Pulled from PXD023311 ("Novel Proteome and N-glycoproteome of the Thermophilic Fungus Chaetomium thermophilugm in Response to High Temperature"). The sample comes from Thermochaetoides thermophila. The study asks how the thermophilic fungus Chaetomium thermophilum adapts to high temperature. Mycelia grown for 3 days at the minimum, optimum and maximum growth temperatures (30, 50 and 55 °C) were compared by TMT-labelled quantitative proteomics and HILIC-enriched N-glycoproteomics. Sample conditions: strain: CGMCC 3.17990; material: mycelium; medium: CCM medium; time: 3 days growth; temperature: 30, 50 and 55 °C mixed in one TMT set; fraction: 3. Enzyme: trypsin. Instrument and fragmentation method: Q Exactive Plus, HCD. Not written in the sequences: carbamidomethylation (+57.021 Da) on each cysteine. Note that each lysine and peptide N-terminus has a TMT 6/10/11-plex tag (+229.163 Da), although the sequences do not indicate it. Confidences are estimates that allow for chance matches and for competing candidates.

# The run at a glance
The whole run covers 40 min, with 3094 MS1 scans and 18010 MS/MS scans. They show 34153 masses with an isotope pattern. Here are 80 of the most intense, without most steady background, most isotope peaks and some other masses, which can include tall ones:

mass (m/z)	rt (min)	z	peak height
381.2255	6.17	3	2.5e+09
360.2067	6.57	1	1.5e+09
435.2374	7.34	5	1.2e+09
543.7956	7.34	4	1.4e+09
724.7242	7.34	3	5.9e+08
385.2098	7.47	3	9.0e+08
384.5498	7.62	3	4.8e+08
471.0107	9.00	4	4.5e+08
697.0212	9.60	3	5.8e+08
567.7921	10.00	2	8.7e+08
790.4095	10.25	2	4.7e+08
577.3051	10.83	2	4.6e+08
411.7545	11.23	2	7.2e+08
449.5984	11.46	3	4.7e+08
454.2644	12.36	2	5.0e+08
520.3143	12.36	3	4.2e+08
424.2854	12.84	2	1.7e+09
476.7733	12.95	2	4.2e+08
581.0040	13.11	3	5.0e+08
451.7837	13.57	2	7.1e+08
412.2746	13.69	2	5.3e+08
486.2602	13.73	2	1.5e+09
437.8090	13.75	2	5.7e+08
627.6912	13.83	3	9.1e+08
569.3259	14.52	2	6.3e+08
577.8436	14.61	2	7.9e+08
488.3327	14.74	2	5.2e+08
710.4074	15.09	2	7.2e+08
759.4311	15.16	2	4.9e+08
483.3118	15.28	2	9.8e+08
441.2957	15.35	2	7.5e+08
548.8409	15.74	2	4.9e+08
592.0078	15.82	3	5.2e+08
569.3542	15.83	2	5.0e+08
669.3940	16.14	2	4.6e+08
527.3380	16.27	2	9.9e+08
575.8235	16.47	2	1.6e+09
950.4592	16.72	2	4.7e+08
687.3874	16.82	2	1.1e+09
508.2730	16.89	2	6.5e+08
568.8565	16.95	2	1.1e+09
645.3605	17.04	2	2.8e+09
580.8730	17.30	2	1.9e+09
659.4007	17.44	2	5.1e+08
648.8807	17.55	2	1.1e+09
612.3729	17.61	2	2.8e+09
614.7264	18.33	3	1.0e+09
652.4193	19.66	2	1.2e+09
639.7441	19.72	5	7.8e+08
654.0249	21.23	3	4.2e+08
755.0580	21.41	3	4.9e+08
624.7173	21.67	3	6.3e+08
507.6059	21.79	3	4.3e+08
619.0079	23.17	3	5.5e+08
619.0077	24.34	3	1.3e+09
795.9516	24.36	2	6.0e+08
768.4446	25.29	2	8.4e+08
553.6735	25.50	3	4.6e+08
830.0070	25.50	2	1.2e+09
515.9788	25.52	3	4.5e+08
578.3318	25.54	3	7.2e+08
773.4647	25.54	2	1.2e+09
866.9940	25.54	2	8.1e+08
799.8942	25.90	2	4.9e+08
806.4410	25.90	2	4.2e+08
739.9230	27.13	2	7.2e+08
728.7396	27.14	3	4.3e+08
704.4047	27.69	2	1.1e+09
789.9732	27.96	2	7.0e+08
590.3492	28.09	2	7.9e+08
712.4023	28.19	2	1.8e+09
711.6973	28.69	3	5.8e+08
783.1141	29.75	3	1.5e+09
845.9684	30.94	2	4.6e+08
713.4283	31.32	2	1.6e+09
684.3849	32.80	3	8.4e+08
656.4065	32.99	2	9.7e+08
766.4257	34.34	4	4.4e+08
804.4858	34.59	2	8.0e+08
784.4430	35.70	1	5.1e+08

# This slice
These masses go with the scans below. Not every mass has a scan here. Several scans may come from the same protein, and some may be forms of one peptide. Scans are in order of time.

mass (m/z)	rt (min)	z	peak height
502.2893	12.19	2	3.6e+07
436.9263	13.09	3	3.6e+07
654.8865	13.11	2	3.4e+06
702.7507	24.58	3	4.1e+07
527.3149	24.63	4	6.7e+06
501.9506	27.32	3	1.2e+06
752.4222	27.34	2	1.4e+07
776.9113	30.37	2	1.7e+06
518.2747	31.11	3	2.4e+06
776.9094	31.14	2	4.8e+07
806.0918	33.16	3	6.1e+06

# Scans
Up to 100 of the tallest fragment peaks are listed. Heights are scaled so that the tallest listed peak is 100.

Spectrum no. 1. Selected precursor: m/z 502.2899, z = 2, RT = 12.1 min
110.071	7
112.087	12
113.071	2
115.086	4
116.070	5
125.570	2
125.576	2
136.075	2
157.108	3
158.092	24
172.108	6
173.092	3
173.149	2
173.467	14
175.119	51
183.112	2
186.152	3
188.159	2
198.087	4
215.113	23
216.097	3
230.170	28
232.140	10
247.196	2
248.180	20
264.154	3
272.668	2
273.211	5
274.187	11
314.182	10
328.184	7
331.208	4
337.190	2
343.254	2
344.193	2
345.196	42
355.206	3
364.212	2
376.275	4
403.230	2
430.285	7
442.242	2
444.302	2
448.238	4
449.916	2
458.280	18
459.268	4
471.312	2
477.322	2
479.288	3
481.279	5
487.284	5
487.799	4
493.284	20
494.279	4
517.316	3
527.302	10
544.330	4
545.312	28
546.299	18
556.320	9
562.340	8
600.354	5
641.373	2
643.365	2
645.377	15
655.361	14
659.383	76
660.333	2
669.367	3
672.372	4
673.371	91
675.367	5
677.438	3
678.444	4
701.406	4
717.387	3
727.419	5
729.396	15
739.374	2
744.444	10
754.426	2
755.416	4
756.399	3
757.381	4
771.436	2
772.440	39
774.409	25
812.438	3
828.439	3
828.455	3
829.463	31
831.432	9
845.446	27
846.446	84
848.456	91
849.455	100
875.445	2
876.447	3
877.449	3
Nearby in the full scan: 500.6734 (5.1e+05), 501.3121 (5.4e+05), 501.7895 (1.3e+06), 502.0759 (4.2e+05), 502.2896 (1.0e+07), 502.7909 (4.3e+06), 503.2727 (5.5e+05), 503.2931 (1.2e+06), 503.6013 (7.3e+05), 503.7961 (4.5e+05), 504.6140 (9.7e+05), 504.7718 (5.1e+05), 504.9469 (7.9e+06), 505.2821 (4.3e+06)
Peaks accounted for:
ion	m/z
b4	673.371
y6	659.383
y1	175.119
b1	345.196
b5	772.440
b6	829.463
intact tag	230.170
b3	545.312
y1-NH3	158.092
y2-NH3	215.113
parent-H2O(2+)	493.284
y5	546.299
b2	458.280
a4	645.377
b4-H2O	655.361
immonium R-NH3	112.087
b3-H2O	527.302
y3-NH3	314.182
y2	232.140
a5	744.444
a2	430.285
y3	331.208
y4	459.268
b5-NH3	755.416
int(SQ-H2O)	198.087
b6-NH3	812.438
a3	517.316
y1-H2O	157.108
int(SQ)	216.097
y6-H2O	641.373
b5-H2O	754.426
y4-NH3	442.242
Ranking:
1. DLSQVGR (high, 99%)
Protein: FCP1 homology domain-containing protein (CTHT_0056880, G0SCE0, Chaetomium thermophilum)

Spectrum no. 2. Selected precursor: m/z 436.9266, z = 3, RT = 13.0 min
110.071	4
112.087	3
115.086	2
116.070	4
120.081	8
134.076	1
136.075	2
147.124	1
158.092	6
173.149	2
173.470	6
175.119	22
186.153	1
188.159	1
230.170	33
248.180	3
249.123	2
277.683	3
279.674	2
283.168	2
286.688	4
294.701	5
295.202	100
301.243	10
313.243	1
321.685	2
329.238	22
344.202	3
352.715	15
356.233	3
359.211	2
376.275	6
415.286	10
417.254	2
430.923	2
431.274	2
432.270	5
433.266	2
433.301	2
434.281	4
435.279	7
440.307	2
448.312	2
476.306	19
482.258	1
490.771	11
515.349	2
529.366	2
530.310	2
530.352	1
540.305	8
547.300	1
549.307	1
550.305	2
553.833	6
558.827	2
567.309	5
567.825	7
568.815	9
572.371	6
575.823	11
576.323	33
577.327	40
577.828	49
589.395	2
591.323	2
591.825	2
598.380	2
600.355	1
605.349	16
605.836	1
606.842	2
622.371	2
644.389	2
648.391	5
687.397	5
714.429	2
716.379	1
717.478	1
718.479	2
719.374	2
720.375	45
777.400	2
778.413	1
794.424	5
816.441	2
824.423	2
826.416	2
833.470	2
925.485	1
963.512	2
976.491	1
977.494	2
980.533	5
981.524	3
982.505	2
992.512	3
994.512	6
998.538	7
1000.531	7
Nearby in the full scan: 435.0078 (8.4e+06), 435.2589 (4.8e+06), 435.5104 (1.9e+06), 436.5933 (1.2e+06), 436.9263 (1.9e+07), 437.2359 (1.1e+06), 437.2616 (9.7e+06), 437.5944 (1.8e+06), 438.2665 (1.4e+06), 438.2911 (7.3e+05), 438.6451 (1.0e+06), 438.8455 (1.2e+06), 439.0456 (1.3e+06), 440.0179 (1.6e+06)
Peaks accounted for:
ion	m/z
y3(2+)	295.202
b4	720.375
intact tag	230.170
y1	175.119
b1	329.238
b2	476.306
b3	605.349
y4(2+)	352.715
y6(2+)	490.771
int(GK)	415.286
a1	301.243
immonium F	120.081
b6(2+)	567.825
y1-NH3	158.092
y3-NH3	572.371
y4-NH3	687.397
y6	980.533
y3-NH3(2+)	286.688
immonium R-NH3	112.087
y4-NH3(2+)	344.202
y5-NH3	816.441
y3	589.395
y2-NH3	515.349
y6-NH3	963.512
a2	448.312
b5	777.400
y5	833.470
int(DGK)	530.310
b6-H2O(2+)	558.827
parent-H2O(3+)	430.923
y6-NH3(2+)	482.258
Ranking:
1. VFEDGKR (high, 99%)
Protein: Amidophosphoribosyltransferase (CTHT_0062440, G0SE51, Chaetomium thermophilum)

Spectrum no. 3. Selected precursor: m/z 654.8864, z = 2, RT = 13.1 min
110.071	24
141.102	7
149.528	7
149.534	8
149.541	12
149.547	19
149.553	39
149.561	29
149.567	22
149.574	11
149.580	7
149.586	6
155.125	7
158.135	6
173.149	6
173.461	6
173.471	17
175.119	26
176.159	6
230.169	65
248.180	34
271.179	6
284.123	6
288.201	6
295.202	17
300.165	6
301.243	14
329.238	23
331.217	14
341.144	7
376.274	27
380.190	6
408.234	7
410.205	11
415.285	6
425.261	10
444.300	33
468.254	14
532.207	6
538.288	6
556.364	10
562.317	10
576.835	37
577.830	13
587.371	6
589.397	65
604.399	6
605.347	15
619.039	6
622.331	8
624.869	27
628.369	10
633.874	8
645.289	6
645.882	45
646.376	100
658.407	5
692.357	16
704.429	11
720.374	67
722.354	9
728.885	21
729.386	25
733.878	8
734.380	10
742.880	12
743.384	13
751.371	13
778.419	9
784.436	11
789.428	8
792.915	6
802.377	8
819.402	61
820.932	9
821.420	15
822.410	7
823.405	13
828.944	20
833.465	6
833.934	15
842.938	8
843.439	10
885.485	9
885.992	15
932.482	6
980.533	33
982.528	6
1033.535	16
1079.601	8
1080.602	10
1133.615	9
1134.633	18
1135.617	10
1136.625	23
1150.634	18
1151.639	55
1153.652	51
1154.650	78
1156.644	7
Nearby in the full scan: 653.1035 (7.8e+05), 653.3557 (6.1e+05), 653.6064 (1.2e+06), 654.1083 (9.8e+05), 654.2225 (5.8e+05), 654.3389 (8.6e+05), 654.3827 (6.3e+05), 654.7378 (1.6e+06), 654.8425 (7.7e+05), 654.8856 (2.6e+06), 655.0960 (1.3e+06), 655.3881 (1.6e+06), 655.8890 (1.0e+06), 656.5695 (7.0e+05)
The same neutral mass as scan 2, in a different charge state and at about the same time. Recurring here: that scan's b1, b3, b4, y1, y3, y5 and y6.
Peaks accounted for:
ion	m/z
parent-NH3(2+)	646.376
b4	720.374
y3	589.397
intact tag	230.169
parent-H2O(2+)	645.882
y6	980.533
y1	175.119
b1	329.238
b3	605.347
a1	301.243
y4	704.429
y5-H2O(2+)	408.234
y5	833.465
Ranking:
1. VFEDGKR (fairly high, 95%)
Protein: Amidophosphoribosyltransferase (CTHT_0062440, G0SE51, Chaetomium thermophilum)

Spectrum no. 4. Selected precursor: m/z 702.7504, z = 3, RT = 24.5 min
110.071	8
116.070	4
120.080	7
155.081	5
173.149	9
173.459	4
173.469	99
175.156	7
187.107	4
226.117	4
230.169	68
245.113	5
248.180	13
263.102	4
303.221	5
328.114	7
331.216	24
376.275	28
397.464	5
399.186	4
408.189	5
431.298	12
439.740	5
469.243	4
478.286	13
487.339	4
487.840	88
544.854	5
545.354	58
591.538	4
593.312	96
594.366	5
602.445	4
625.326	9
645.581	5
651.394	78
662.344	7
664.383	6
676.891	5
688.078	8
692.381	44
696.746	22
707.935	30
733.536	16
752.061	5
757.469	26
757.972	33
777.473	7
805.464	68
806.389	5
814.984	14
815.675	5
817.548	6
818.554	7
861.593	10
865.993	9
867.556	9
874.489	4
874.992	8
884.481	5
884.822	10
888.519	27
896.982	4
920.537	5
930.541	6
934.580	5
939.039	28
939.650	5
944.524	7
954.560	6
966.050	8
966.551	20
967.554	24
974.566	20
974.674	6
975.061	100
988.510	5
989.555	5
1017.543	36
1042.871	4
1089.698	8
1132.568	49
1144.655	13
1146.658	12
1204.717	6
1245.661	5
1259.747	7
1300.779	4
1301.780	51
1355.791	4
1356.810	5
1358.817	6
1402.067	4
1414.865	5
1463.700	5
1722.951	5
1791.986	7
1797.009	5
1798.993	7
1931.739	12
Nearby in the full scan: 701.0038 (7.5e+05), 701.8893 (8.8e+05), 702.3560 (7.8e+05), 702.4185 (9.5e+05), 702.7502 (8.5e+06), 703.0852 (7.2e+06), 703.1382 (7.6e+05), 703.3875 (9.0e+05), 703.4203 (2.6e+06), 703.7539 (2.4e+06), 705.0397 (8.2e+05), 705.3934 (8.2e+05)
Peaks accounted for:
ion	m/z
b3	593.312
y4(2+)	487.840
y7(2+)	651.394
intact tag	230.169
b5	805.464
y5(2+)	545.354
y7	1301.780
b8	1132.568
b4	692.381
b7	1017.543
y9(2+)+i	757.972
y8(2+)	707.935
y1	376.275
y11(2+)	888.519
y9(2+)	757.469
b1	331.216
parent-H2O(3+)	696.746
y2	733.536
y10(2+)	814.984
b2	478.286
y3(2+)	431.298
y3	861.593
b11(2+)	865.993
y5	1089.698
int(PDD)	328.114
a5	777.473
immonium F	120.080
a4	664.383
y6	1204.717
y4	974.674
a7	989.555
a1	303.221
b9	1245.661
y8	1414.865
int(FD)	263.102
Ranking:
1. TFDVLPDDIQKK (high, 99%)
Protein: Methyltransferase-like protein (CTHT_0072220, G0SFV0, Chaetomium thermophilum)

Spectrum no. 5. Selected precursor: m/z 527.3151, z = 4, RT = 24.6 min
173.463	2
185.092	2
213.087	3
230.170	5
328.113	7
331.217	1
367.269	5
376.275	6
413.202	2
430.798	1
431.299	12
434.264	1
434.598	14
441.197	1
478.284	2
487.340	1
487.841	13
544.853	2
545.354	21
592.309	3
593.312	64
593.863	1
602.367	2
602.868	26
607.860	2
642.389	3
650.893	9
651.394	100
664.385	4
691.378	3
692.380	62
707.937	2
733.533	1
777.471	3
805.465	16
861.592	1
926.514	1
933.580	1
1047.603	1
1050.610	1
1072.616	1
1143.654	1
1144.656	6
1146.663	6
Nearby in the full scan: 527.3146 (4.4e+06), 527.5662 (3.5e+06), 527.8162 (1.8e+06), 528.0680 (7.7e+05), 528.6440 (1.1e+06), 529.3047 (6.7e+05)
Same neutral mass as scan 4, at another charge and at about the same time. Recurring here: scan 4's y1, y2, y3, y3(2+), y4(2+), y5(2+), y7(2+) and y8(2+).
Peaks accounted for:
ion	m/z
y7(2+)	651.394
b3	593.312
b4	692.380
y6(2+)	602.868
y5(2+)	545.354
b5	805.465
y7(3+)	434.598
y4(2+)	487.841
y3(2+)	431.299
int(PDD)	328.113
y1	376.275
intact tag	230.170
y2(2+)	367.269
a4	664.385
int(PD)	213.087
a5	777.471
y7-H2O(2+)	642.389
int(PD-CO)	185.092
y8(2+)	707.937
b2	478.284
b1	331.217
int(PDDIQK)	926.514
y3	861.592
int(LPDD)	441.197
y2	733.533
y6-H2O(2+)	593.863
Ranking:
1. TFDVLPDDIQKK (high, 99%)
Protein: Methyltransferase-like protein (CTHT_0072220, G0SFV0, Chaetomium thermophilum)

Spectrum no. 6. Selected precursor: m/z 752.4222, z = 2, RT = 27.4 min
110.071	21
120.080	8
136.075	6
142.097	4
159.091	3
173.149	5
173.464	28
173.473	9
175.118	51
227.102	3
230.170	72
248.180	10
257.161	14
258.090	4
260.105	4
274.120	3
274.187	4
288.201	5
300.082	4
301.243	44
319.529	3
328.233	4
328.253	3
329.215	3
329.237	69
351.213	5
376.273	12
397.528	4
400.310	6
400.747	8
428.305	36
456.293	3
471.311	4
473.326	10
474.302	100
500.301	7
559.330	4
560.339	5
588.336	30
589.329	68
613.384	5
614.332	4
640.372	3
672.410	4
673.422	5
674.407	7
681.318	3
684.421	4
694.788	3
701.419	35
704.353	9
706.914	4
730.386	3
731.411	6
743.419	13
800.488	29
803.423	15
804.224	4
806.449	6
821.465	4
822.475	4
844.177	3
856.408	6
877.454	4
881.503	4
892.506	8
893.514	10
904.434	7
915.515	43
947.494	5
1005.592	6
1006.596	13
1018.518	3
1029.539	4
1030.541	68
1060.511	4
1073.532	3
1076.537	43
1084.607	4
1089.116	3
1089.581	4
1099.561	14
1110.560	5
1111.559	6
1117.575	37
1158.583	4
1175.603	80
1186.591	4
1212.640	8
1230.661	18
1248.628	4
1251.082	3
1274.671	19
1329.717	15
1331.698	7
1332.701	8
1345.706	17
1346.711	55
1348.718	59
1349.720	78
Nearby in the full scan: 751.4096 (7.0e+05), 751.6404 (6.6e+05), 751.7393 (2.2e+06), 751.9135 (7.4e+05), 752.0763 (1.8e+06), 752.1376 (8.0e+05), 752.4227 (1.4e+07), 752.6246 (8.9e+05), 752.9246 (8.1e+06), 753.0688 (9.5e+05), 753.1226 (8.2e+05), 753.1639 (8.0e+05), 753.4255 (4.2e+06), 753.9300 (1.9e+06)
Peaks accounted for:
ion	m/z
y4	474.302
y10	1175.603
intact tag	230.170
b1	329.237
b7	1030.541
y5	589.329
y1	175.118
a1	301.243
y9	1076.537
b6	915.515
b8	1117.575
b2	428.305
b4	701.419
b3	588.336
b5	800.488
b9	1230.661
b10	1329.717
y7	803.423
y2-NH3	257.161
b8-H2O	1099.561
parent-H2O(2+)	743.419
y6	704.353
b9-H2O	1212.640
a2	400.310
a4	673.422
a3	560.339
int(VC)	260.105
y2	274.187
y10-NH3	1158.583
a8	1089.581
int(CL)	274.120
y4-H2O	456.293
Ranking:
1. VVCLVDDSIVR (high, 99%)
Protein: Amidophosphoribosyltransferase (CTHT_0062440, G0SE51, Chaetomium thermophilum)

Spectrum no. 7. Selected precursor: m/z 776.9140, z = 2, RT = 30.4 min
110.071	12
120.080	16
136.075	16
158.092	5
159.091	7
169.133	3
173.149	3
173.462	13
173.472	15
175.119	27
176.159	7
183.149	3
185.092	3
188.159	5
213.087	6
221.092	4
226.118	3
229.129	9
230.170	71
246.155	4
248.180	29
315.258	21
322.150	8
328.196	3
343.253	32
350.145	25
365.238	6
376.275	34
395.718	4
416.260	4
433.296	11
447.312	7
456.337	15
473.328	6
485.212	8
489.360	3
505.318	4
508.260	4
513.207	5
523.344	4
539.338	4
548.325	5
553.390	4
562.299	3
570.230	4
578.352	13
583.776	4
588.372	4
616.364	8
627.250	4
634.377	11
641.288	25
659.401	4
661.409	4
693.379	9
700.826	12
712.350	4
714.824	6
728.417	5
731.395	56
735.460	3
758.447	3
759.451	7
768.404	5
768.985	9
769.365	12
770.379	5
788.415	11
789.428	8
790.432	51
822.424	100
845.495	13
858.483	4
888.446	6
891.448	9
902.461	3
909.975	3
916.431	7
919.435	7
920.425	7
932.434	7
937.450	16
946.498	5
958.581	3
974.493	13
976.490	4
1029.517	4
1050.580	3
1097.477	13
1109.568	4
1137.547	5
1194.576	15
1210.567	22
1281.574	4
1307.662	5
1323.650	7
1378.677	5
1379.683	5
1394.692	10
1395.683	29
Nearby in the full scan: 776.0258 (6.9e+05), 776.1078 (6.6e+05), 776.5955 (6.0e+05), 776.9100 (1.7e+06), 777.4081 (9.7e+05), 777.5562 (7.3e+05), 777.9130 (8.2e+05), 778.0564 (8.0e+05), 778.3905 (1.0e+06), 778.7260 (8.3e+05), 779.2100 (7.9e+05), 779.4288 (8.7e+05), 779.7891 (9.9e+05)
Peaks accounted for:
ion	m/z
y7	822.424
intact tag	230.170
b4	731.395
b1	343.253
y1	175.119
y10	1210.567
a1	315.258
immonium Y	136.075
y8	937.450
b8	1194.576
b2	456.337
b6	974.493
y9	1097.477
b5	788.415
y2-NH3	229.129
b3	616.364
immonium W	159.091
y8-NH3	920.425
y8-H2O	919.435
y1-NH3	158.092
a6	946.498
b9	1307.662
b7	1137.547
a3	588.372
y4	416.260
y2	246.155
a7	1109.568
y5-NH3	562.299
Ranking:
1. ILCDGWYGLAR (fairly high, 90%)
Protein: Delta(24(24(1)))-sterol reductase (CTHT_0066940, G0SGN2, Chaetomium thermophilum)

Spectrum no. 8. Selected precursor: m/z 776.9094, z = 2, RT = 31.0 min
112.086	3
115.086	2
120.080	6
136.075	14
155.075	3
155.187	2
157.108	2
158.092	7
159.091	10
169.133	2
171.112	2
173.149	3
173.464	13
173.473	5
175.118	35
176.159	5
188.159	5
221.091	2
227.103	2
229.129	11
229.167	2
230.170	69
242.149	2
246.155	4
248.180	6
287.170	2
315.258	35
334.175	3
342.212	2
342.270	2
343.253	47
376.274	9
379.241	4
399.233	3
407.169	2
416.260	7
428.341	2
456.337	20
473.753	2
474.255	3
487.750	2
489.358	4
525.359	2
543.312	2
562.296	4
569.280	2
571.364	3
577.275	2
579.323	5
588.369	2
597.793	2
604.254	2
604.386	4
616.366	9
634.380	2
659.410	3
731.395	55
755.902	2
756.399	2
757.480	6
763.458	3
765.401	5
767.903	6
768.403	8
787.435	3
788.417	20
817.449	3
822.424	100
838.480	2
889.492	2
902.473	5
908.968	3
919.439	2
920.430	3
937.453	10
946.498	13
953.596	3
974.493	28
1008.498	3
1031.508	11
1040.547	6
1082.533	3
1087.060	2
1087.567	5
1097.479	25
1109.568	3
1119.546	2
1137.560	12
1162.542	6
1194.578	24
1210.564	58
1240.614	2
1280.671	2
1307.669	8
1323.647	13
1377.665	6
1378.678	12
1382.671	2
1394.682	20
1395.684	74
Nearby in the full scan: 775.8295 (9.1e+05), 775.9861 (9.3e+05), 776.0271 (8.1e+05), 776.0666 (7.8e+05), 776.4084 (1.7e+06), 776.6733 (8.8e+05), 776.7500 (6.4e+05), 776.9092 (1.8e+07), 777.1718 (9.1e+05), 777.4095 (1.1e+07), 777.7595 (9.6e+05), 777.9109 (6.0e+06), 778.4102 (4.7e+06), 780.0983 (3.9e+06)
The same precursor as scan 7. The peaks in common include that scan's b9, y1, y2, y4, y7, y8, y9 and y10.
Peaks accounted for:
ion	m/z
y7	822.424
intact tag	230.170
y10	1210.564
b4	731.395
b1	343.253
y1	175.118
a1	315.258
b6	974.493
y9	1097.479
b8	1194.578
b5	788.417
b2	456.337
immonium Y	136.075
a6	946.498
b7	1137.560
y2-NH3	229.129
immonium W	159.091
y8	937.453
b3	616.366
parent-NH3(2+)	768.403
b9	1307.669
y4	416.260
y1-NH3	158.092
parent-H2O(2+)	767.903
y5	579.323
y6	765.401
y5-NH3	562.296
y2	246.155
immonium R-NH3	112.086
a7	1109.568
int(YGL)	334.175
y4-NH3	399.233
y8-NH3	920.430
a3	588.369
a2	428.341
int(GLA)	242.149
y1-H2O	157.108
int(YG)	221.091
int(GL)	171.112
int(GWY)	407.169
b7-H2O	1119.546
y8-H2O	919.439
y3-NH3	342.212
Ranking:
1. ILCDGWYGLAR (high, 99%)
Protein: Delta(24(24(1)))-sterol reductase (CTHT_0066940, G0SGN2, Chaetomium thermophilum)
Apparently also in the isolation window: DIITDDEM[+15.9949]ISDSFDLK, 3+, precursor 777.72. Ions: y1 376.274, y2 489.358, b3 571.364, y3 604.386, b5 787.435, y5 838.480, b7 1031.508, y7 1040.547

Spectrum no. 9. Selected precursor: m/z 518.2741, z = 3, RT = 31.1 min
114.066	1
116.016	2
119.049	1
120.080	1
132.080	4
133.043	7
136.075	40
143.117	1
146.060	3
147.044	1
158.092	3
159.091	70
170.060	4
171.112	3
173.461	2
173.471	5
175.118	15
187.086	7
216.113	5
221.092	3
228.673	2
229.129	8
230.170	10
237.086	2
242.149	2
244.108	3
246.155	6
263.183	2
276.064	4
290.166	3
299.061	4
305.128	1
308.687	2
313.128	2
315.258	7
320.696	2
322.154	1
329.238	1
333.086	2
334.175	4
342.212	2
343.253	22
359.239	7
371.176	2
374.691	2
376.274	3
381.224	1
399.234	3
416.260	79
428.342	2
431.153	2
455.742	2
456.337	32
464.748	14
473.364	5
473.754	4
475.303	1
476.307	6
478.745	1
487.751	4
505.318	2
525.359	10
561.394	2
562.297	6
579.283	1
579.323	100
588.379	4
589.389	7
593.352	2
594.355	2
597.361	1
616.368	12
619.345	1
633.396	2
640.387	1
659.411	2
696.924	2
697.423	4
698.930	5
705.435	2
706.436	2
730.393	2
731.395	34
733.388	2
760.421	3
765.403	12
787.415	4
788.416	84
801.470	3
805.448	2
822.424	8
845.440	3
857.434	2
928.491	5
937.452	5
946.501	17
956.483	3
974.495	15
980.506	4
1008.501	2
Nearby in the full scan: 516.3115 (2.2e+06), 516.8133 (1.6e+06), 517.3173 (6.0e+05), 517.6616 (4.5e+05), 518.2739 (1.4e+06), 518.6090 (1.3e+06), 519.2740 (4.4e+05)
Same neutral mass as scan 8, at another charge and at about the same time. Shared peaks include scan 8's b6, y1, y2, y4, y5, y6, y7 and y8.
Peaks accounted for:
ion	m/z
y5	579.323
b5	788.416
y4	416.260
immonium W	159.091
immonium Y	136.075
b4	731.395
b2	456.337
b1	343.253
a6	946.501
y1	175.118
b6	974.495
y6	765.403
b3	616.368
intact tag	230.170
y7	822.424
y2-NH3	229.129
immonium C(cam)	133.043
a1	315.258
y3	359.239
y5-NH3	562.297
y2	246.155
y8	937.452
int(GW-CO)	216.113
a3	588.379
int(YGL)	334.175
int(CD)	276.064
int(YG)	221.092
y4-NH3	399.234
y1-NH3	158.092
b6-H2O	956.483
int(GW)	244.108
y5(2+)	290.166
int(GL)	171.112
a5	760.421
a2	428.342
y3-NH3	342.212
y6-NH3(2+)	374.691
int(GLA)	242.149
int(CDG)	333.086
int(GL-CO)	143.117
Ranking:
1. ILCDGWYGLAR (high, 99%)
Protein: Delta(24(24(1)))-sterol reductase (CTHT_0066940, G0SGN2, Chaetomium thermophilum)

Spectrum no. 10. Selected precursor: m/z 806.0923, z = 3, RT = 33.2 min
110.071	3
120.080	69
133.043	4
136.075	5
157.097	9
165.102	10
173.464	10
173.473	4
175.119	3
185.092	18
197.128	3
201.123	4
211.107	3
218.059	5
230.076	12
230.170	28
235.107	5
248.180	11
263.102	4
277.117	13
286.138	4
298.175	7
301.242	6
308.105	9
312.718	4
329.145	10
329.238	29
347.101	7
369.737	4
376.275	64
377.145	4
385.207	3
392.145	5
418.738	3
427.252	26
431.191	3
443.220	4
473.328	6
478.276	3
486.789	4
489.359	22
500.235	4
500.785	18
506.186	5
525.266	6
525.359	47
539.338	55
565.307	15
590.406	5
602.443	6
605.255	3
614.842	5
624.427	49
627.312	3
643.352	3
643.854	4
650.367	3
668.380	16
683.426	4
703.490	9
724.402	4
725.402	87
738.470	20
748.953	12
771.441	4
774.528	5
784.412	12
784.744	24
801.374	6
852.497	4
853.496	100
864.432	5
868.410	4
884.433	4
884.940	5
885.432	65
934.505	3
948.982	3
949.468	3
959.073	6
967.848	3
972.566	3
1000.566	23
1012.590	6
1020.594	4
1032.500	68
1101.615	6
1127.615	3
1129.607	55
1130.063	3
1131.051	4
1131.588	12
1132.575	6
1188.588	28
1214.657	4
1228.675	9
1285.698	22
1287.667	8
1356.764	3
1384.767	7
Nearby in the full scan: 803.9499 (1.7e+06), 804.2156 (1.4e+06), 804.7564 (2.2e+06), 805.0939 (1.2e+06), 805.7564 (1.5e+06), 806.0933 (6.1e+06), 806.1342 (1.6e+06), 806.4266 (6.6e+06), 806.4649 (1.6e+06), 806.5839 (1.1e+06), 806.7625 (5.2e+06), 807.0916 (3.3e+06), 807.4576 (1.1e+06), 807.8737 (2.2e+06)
Peaks accounted for:
ion	m/z
b6	853.496
y4	725.402
immonium F	120.080
y6	1032.500
y5	885.432
y1	376.275
b8	1129.607
y2	539.338
b4	624.427
b3	525.359
b1	329.238
y8	1188.588
intact tag	230.170
b7	1000.566
b10	1285.698
b5	738.470
y3	668.380
int(FE)	277.117
int(ND)	230.076
int(VND)	329.145
b9	1228.675
int(VG)	157.097
int(FC)	308.105
y9	1287.667
int(CGE)	347.101
b11	1384.767
a1	301.242
a8	1101.615
int(PVVND)	525.266
int(NDFE)	506.186
immonium Y	136.075
int(DF-CO)	235.107
int(DFE)	392.145
int(CG)	218.059
int(DF)	263.102
immonium C(cam)	133.043
y5(2+)	443.220
int(NDF)	377.145
int(EVG)	286.138
y5-NH3	868.410
int(EVGV)	385.207
y3-H2O	650.367
a7	972.566
a11	1356.764
int(PV)	197.128
Ranking:
1. VPVVNDFEVGVFCGEYK (high, 99%)
Protein: Amidophosphoribosyltransferase (CTHT_0062440, G0SE51, Chaetomium thermophilum)

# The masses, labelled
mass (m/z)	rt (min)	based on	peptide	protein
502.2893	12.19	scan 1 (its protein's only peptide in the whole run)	DLSQVGR	FCP1 homology domain-containing protein (G0SCE0) (rests on one peptide)
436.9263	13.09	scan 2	VFEDGKR	Amidophosphoribosyltransferase (G0SE51)
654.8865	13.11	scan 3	VFEDGKR	Amidophosphoribosyltransferase (G0SE51)
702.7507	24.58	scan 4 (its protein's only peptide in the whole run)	TFDVLPDDIQKK	Methyltransferase-like protein (G0SFV0) (rests on one peptide)
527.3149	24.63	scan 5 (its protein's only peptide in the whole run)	TFDVLPDDIQKK	Methyltransferase-like protein (G0SFV0) (rests on one peptide)
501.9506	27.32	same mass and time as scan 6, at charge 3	VVCLVDDSIVR	Amidophosphoribosyltransferase (G0SE51)
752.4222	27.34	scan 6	VVCLVDDSIVR	Amidophosphoribosyltransferase (G0SE51)
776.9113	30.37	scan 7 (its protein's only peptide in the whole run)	ILCDGWYGLAR	Delta(24(24(1)))-sterol reductase (G0SGN2) (rests on one peptide)
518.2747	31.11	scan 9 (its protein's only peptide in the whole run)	ILCDGWYGLAR	Delta(24(24(1)))-sterol reductase (G0SGN2) (rests on one peptide)
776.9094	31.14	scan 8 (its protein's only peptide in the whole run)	ILCDGWYGLAR	Delta(24(24(1)))-sterol reductase (G0SGN2) (rests on one peptide)
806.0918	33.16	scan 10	VPVVNDFEVGVFCGEYK	Amidophosphoribosyltransferase (G0SE51)

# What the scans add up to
- Scans 2, 3, 6 and 10: 3 peptides of Amidophosphoribosyltransferase (CTHT_0062440, G0SE51, Chaetomium thermophilum). These scans cover residues 59-65, 372-382 and 470-486 of its 576 residues.